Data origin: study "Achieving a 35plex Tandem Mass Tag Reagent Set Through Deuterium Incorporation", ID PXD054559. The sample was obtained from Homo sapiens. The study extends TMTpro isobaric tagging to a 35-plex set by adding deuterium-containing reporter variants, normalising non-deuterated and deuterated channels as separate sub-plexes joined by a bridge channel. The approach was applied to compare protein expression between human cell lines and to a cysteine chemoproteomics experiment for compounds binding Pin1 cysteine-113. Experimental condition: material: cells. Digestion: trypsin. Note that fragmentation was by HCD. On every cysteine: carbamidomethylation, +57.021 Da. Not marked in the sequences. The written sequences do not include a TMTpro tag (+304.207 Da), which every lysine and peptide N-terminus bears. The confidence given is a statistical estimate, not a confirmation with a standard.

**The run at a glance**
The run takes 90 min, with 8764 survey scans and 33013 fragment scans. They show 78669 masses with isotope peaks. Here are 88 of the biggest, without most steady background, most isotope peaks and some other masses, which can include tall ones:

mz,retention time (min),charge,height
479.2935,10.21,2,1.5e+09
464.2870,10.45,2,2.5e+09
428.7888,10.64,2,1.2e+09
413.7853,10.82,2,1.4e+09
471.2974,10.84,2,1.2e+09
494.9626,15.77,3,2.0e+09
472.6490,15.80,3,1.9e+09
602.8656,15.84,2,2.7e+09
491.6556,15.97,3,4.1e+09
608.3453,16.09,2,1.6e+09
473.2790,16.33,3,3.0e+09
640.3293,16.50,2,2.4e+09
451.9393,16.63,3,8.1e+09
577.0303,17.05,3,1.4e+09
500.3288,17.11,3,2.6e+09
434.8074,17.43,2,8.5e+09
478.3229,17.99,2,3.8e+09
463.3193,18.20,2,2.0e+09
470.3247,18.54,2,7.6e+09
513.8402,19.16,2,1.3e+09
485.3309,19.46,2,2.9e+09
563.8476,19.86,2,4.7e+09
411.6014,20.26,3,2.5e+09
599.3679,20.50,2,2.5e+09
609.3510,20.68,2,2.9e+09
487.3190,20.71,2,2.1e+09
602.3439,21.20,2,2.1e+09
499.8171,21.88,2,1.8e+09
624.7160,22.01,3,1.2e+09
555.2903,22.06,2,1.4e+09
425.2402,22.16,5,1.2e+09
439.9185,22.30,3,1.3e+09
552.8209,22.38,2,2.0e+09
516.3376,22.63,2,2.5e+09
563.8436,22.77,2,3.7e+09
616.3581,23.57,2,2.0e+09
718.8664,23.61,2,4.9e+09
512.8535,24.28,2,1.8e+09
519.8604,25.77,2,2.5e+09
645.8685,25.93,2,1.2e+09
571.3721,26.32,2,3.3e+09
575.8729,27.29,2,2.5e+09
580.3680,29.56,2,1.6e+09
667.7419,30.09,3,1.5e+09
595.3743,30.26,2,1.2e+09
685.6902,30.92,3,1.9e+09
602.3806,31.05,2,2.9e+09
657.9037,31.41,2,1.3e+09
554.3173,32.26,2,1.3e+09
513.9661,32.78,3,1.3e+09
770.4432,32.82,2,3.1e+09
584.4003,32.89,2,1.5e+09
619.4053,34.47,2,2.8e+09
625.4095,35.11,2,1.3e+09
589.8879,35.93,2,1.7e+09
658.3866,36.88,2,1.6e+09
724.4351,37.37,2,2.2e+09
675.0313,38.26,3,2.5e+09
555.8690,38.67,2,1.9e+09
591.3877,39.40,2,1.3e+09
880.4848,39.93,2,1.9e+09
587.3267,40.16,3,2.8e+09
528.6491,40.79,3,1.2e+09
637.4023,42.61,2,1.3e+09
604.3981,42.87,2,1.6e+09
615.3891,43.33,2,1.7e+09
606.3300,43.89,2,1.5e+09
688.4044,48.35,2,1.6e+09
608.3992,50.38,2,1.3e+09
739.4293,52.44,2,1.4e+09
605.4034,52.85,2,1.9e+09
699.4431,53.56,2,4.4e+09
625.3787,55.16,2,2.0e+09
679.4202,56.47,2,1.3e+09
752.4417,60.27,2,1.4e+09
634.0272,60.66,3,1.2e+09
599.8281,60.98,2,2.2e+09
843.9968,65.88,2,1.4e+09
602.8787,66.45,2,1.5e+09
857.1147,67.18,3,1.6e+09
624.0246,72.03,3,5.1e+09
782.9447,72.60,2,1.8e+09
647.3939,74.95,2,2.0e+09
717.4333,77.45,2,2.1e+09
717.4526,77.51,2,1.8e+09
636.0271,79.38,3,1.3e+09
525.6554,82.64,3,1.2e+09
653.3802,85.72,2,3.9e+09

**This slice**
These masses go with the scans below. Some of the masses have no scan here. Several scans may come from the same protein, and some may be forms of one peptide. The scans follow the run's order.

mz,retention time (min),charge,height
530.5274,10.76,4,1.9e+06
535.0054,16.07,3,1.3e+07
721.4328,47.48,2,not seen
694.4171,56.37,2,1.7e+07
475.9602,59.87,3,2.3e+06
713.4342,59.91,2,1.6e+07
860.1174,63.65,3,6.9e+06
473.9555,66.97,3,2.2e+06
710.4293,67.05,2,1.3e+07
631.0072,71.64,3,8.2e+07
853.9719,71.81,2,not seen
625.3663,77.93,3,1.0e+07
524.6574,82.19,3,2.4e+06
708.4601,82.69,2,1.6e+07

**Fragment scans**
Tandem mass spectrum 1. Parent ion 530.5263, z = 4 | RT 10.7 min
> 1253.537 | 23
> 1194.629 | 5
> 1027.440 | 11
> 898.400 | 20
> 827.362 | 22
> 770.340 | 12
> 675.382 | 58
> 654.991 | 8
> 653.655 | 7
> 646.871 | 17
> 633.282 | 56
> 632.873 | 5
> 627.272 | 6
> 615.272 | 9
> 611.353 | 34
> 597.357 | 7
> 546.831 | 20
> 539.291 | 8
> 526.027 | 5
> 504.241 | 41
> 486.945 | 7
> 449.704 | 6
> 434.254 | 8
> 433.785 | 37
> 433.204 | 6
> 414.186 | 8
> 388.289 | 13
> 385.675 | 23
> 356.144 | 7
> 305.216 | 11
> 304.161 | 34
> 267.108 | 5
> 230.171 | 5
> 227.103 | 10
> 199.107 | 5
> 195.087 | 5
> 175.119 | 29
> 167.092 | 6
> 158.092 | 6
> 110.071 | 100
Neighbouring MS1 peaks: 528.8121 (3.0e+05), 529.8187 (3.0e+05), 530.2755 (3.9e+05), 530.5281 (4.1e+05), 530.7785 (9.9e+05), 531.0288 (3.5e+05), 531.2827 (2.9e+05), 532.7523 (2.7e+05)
Possible identities:
  EKPEEAGHEAEER (confidence 90%)
Protein: Midasin (MDN1, Q9NU22)
Peak identities: 110.071 is H immonium | 158.092 is y1-17 | 167.092 is int(GH-28) | 175.119 is y1 | 195.087 is int(GH) | 199.107 is int(PE-28) | 227.103 is int(PE) | 267.108 is int(HE) | 304.161 is y2 | 305.216 is whole tag | 356.144 is int(PEE) | 385.675 is y6^2 | 414.186 is y7^2 | 433.204 is y3 | 433.785 is b2^2 | 434.254 is b1 | 449.704 is y8^2 | 504.241 is y4 | 526.027 is parent-18^4 | 539.291 is b9^3 | 546.831 is b4^2 | 611.353 is b5^2 | 615.272 is y5-18 | 627.272 is y11^2 | 633.282 is y5 | 646.871 is b6^2 | 675.382 is b7^2 | 770.340 is y6 | 827.362 is y7 | 898.400 is y8 | 1027.440 is y9 | 1253.537 is y11

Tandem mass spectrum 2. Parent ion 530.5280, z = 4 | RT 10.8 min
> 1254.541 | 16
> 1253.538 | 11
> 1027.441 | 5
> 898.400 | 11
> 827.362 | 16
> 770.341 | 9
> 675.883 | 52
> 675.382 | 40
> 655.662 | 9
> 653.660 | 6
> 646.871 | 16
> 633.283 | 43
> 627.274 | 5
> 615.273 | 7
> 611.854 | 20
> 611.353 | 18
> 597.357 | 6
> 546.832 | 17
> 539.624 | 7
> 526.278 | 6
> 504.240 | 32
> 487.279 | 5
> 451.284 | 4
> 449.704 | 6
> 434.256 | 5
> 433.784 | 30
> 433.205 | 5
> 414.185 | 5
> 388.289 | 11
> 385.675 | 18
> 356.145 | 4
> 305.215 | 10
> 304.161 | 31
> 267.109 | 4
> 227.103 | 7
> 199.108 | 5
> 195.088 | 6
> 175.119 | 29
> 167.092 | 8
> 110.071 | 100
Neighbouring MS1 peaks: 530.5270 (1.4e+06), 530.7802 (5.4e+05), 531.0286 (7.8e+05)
Same precursor as scan 1 and at about the same time. Recurring here: that scan's y6^2, y7, y7^2, y8, y8^2, y9, y11 and y11^2.
Possible identities:
  EKPEEAGHEAEER (confidence 99%)
Protein: Midasin (MDN1, Q9NU22)
Peak identities: 110.071 is H immonium | 167.092 is int(GH-28) | 175.119 is y1 | 195.088 is int(GH) | 199.108 is int(PE-28) | 227.103 is int(PE) | 267.109 is int(HE) | 304.161 is y2 | 305.215 is whole tag | 356.145 is int(PEE) | 385.675 is y6^2 | 414.185 is y7^2 | 433.205 is y3 | 433.784 is b2^2 | 434.256 is b1 | 449.704 is y8^2 | 504.240 is y4 | 546.832 is b4^2 | 611.353 is b5^2 | 611.854 is b5^2 iso1 | 615.273 is y5-18 | 627.274 is y11^2 | 633.283 is y5 | 646.871 is b6^2 | 675.382 is b7^2 | 675.883 is b7^2 iso1 | 770.341 is y6 | 827.362 is y7 | 898.400 is y8 | 1027.441 is y9 | 1253.538 is y11 | 1254.541 is y11 iso1

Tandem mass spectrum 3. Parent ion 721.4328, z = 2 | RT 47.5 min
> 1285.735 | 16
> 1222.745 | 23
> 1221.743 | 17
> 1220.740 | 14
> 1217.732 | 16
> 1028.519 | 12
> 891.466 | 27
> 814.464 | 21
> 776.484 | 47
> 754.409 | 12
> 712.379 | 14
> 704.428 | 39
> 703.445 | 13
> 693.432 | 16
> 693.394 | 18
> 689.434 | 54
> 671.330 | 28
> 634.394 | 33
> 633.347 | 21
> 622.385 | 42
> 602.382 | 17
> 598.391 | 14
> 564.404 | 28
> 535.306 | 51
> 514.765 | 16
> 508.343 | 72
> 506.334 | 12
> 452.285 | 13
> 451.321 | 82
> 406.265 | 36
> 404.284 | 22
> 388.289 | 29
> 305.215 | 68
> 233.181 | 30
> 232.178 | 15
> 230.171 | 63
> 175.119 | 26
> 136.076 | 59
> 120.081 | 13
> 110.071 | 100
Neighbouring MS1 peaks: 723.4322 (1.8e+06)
Possible identities:
  TM(ox)LPDLK (confidence 98%)
Protein: Protein diaphanous homolog 2 (DIAPH2, O60879)
Peak identities: 305.215 is whole tag | 406.265 is b1 | 451.321 is y1 | 564.404 is y2 | 602.382 is b3-64 | 689.434 is parent-64^2 | 776.484 is y4 | 814.464 is b5-64

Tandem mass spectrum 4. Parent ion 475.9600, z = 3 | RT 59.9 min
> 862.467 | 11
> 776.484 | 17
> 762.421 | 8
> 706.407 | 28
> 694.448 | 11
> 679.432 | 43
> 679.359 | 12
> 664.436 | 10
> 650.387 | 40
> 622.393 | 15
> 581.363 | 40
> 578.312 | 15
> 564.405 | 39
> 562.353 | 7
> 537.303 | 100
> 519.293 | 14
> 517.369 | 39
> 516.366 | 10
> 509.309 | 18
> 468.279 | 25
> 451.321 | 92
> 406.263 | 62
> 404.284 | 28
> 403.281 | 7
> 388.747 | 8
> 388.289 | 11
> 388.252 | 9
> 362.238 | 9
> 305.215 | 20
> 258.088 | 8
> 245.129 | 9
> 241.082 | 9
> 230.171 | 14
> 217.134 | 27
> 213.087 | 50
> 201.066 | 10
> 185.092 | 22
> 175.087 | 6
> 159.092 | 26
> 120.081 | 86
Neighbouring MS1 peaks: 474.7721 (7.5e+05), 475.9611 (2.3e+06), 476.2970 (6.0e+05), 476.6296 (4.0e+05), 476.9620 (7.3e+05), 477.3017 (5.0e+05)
Compared with scan 3, the neutral mass is about 15.99 Da lighter. The peaks in common include that scan's b1, y1, y2 and y4.
Possible identities:
  TMLPDLK (confidence 99%)
Protein: Protein diaphanous homolog 2 (DIAPH2, O60879)
Peak identities: 185.092 is int(PD-28) | 213.087 is int(PD) | 305.215 is whole tag | 388.747 is y4^2 | 406.263 is b1 | 451.321 is y1 | 509.309 is a2 | 519.293 is b2-18 | 537.303 is b2 | 564.405 is y2 | 622.393 is a3 | 650.387 is b3 | 679.432 is y3 | 776.484 is y4 | 862.467 is b5

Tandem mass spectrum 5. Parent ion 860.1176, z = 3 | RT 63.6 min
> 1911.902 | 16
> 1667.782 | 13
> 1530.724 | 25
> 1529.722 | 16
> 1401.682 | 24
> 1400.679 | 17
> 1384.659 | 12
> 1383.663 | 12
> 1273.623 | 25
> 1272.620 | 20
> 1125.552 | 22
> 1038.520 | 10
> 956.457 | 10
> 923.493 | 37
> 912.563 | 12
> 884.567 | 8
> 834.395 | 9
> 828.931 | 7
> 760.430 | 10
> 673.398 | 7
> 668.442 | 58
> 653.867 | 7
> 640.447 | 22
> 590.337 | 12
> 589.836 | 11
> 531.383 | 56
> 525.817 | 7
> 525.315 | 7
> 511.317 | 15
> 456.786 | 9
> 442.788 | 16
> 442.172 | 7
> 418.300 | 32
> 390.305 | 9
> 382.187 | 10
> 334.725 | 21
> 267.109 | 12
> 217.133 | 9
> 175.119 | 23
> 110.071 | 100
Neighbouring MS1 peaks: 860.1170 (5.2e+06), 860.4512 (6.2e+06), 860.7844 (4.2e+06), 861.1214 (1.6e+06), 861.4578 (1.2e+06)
Possible identities:
  LLHPFHEQFSDYSGSQILR (confidence 99%)
Protein: Midasin (MDN1, Q9NU22)
Peak identities: 110.071 is H immonium | 175.119 is y1 | 267.109 is int(HE) | 334.725 is b3^2 | 382.187 is int(HPF) | 390.305 is a1 | 418.300 is b1 | 456.786 is b5^2 | 525.315 is b6^2 | 525.817 is b6^2 iso1 | 531.383 is b2 | 589.836 is b7^2 | 590.337 is b7^2 iso1 | 640.447 is a3 | 653.867 is b8^2 | 668.442 is b3 | 673.398 is y6 | 760.430 is y7 | 884.567 is a5 | 912.563 is b5 | 923.493 is y8 | 1038.520 is y9 | 1125.552 is y10 | 1272.620 is y11 | 1273.623 is y11 iso1 | 1383.663 is y12-17 | 1384.659 is y12-17 iso1 | 1400.679 is y12 | 1401.682 is y12 iso1 | 1529.722 is y13 | 1530.724 is y13 iso1

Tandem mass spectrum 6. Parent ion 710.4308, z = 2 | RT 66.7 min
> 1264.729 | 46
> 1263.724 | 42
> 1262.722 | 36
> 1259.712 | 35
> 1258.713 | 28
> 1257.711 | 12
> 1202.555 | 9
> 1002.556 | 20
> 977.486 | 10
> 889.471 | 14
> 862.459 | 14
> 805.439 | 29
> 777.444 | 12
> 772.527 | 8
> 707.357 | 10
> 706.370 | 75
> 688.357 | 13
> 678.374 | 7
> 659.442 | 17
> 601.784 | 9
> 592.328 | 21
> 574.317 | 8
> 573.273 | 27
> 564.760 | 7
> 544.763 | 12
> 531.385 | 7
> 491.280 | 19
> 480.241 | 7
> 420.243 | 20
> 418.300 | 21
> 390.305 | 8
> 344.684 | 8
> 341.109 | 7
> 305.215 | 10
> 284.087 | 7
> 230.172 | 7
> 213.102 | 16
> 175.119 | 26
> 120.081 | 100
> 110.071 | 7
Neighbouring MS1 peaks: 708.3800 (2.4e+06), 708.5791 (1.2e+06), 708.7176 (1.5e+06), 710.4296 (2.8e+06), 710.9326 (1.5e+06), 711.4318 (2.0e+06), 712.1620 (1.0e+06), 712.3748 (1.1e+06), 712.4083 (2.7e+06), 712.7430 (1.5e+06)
Possible identities:
  LLGAITTAAER (confidence 99%)
Protein: Protein diaphanous homolog 2 (DIAPH2, O60879)
Peak identities: 175.119 is y1 | 305.215 is whole tag | 390.305 is a1 | 418.300 is b1 | 531.385 is b2 | 659.442 is b4 | 772.527 is b5 | 889.471 is y9 | 1002.556 is y10

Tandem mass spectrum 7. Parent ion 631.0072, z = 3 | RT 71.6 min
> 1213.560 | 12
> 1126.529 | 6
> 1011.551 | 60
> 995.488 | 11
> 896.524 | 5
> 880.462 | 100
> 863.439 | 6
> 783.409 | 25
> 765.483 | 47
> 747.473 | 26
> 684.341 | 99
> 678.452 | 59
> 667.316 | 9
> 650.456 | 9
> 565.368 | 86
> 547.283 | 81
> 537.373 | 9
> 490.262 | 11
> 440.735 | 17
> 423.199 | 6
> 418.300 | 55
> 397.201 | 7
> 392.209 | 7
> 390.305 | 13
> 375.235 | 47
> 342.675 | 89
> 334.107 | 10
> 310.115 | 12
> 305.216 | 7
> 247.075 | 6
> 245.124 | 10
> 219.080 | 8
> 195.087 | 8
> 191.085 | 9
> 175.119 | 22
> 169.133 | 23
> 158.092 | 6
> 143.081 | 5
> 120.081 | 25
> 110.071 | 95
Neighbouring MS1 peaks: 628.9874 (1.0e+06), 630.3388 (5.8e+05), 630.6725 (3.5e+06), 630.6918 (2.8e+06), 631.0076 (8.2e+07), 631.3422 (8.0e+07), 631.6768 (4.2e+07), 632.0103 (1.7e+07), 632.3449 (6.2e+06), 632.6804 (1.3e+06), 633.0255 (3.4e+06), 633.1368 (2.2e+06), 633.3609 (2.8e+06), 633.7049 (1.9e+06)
Possible identities:
  LFLSMDPVHGDISR (confidence 99%)
Protein: Midasin (MDN1, Q9NU22)
Peak identities: 110.071 is H immonium | 120.081 is F immonium | 158.092 is y1-17 | 175.119 is y1 | 191.085 is int(SM-28) | 195.087 is int(HG) | 219.080 is int(SM) | 245.124 is y2-17 | 247.075 is int(MD) | 305.216 is whole tag | 310.115 is int(HGD) | 334.107 is int(SMD) | 342.675 is y6^2 | 375.235 is y3 | 390.305 is a1 | 392.209 is y7^2 | 418.300 is b1 | 423.199 is int(HGDI) | 440.735 is y8^2 | 490.262 is y4 | 537.373 is a2 | 547.283 is y5 | 565.368 is b2 | 650.456 is a3 | 667.316 is y6-17 | 678.452 is b3 | 684.341 is y6 | 747.473 is b4-18 | 765.483 is b4 | 783.409 is y7 | 863.439 is y8-17 | 880.462 is y8 | 896.524 is b5 | 995.488 is y9 | 1011.551 is b6 | 1126.529 is y10 | 1213.560 is y11

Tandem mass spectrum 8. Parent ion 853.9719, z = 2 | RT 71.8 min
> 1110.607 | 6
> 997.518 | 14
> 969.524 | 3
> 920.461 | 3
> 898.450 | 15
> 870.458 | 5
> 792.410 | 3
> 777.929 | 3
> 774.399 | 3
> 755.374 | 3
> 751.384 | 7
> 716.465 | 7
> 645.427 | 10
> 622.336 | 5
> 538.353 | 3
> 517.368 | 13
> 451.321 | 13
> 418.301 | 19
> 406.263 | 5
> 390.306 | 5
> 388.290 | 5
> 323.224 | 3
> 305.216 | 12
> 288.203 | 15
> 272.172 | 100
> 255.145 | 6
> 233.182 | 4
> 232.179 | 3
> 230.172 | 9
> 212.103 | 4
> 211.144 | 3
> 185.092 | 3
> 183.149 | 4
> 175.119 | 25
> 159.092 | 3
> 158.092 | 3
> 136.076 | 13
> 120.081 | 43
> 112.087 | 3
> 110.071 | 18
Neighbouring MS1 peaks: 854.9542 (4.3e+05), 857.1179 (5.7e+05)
Possible identities:
  TTDEFVIPLDPR (confidence 99%)
Protein: Midasin (MDN1, Q9NU22)
Peak identities: 112.087 is R-17 immonium | 120.081 is F immonium | 158.092 is y1-17 | 175.119 is y1 | 183.149 is int(IP-28) | 211.144 is int(IP) | 255.145 is y2-17 | 272.172 is y2 | 305.216 is whole tag | 406.263 is b1 | 622.336 is b3 | 751.384 is b4 | 870.458 is a5 | 898.450 is b5 | 969.524 is a6 | 997.518 is b6 | 1110.607 is b7

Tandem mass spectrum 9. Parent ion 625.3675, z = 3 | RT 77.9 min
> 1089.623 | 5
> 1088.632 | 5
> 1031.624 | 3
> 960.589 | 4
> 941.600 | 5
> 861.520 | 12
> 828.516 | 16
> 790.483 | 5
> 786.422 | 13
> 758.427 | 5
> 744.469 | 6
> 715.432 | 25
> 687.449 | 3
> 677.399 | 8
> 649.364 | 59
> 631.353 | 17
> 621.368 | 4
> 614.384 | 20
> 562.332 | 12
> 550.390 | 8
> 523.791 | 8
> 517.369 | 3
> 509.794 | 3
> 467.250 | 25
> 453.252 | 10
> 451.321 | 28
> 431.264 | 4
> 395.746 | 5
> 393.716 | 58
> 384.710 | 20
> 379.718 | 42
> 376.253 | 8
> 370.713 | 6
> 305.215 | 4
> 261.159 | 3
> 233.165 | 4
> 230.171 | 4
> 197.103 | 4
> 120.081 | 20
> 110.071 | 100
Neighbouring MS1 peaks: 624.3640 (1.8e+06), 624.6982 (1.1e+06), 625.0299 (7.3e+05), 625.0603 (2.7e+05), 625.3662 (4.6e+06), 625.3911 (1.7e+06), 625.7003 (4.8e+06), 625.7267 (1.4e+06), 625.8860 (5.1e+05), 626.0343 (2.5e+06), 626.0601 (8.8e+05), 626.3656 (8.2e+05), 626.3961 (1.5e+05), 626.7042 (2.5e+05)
Possible identities:
  AWSHFLLTYK (confidence 99%)
Protein: Midasin (MDN1, Q9NU22)
Peak identities: 110.071 is H immonium | 120.081 is F immonium | 233.165 is int(FL-28) | 261.159 is int(FL) | 305.215 is whole tag | 376.253 is b1 | 384.710 is b4-18^2 | 393.716 is b4^2 | 451.321 is y1 | 467.250 is b5^2 | 523.791 is b6^2 | 562.332 is b2 | 614.384 is y2 | 621.368 is a3 | 631.353 is b3-18 | 649.364 is b3 | 715.432 is y3 | 758.427 is a4 | 786.422 is b4 | 828.516 is y4 | 941.600 is y5

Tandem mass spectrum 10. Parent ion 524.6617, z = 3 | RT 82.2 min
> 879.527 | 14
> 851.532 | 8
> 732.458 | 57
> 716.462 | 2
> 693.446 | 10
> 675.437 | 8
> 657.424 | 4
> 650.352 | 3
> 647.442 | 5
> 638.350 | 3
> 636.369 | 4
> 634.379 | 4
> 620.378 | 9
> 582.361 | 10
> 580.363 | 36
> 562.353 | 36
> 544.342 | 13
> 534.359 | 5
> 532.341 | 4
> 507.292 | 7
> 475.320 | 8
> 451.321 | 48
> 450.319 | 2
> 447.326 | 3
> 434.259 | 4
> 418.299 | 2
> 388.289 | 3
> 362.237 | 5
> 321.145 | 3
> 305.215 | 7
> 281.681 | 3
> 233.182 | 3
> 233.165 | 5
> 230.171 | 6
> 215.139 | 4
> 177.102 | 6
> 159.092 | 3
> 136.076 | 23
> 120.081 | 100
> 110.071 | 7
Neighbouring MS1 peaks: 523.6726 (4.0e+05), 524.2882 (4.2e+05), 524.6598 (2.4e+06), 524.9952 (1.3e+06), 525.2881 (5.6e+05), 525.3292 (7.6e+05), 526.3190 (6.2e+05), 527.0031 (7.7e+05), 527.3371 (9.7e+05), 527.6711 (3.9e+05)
Possible identities:
  GLSLGFLEK (confidence 99%)
Protein: Midasin (MDN1, Q9NU22)
Peak identities: 120.081 is F immonium | 281.681 is y2-18^2 | 305.215 is whole tag | 362.237 is b1 | 447.326 is a2 | 451.321 is y1 | 475.320 is b2 | 534.359 is a3 | 544.342 is b3-18 | 562.353 is b3 | 580.363 is y2 | 647.442 is a4 | 657.424 is b4-18 | 675.437 is b4 | 693.446 is y3 | 732.458 is b5 | 851.532 is a6 | 879.527 is b6

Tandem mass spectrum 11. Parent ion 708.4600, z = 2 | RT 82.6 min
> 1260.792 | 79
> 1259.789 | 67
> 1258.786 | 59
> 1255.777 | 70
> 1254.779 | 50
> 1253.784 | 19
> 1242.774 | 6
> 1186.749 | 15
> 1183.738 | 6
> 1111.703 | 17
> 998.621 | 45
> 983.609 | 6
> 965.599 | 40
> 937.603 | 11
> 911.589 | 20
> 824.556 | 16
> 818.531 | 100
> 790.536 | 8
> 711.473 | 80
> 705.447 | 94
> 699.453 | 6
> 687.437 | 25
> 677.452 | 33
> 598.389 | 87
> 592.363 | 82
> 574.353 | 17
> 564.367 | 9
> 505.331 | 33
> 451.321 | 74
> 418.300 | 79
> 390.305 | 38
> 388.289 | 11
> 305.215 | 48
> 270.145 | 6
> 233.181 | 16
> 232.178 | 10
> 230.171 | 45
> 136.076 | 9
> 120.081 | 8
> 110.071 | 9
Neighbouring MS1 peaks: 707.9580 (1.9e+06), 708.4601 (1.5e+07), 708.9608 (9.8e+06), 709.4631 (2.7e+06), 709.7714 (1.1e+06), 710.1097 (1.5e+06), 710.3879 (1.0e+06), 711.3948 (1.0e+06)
Possible identities:
  LSSILFK (confidence 99%)
Protein: Protein diaphanous homolog 2 (DIAPH2, O60879)
Peak identities: 120.081 is F immonium | 305.215 is whole tag | 390.305 is a1 | 418.300 is b1 | 451.321 is y1 | 505.331 is b2 | 564.367 is a3 | 574.353 is b3-18 | 592.363 is b3 | 598.389 is y2 | 677.452 is a4 | 687.437 is b4-18 | 699.453 is parent-18^2 | 705.447 is b4 | 711.473 is y3 | 790.536 is a5 | 818.531 is b5 | 824.556 is y4 | 911.589 is y5 | 937.603 is a6 | 965.599 is b6 | 998.621 is y6

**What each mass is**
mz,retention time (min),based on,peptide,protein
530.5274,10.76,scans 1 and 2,EKPEEAGHEAEER,MDN1
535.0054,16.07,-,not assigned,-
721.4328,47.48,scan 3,TM(ox)LPDLK,DIAPH2
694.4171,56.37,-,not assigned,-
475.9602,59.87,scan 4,TMLPDLK,DIAPH2
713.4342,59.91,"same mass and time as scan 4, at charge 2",TMLPDLK,DIAPH2
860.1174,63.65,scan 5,LLHPFHEQFSDYSGSQILR,MDN1
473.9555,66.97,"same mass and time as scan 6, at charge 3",LLGAITTAAER,DIAPH2
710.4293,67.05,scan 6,LLGAITTAAER,DIAPH2
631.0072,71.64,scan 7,LFLSMDPVHGDISR,MDN1
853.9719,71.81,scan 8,TTDEFVIPLDPR,MDN1
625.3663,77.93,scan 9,AWSHFLLTYK,MDN1
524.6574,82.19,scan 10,GLSLGFLEK,MDN1
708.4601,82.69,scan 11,LSSILFK,DIAPH2

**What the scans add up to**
- Scans 1, 2, 5, 7, 8, 9 and 10: 6 peptides of Midasin (MDN1, Q9NU22). These scans cover residues 2146-2155, 2288-2301, 2587-2598, 2897-2905, 4913-4925 and 5434-5452 of its 5596 residues.
- Scans 3, 4, 6 and 11: 3 peptides of Protein diaphanous homolog 2 (DIAPH2, O60879). These scans cover residues 294-304, 360-366 and 794-800 of its 1101 residues.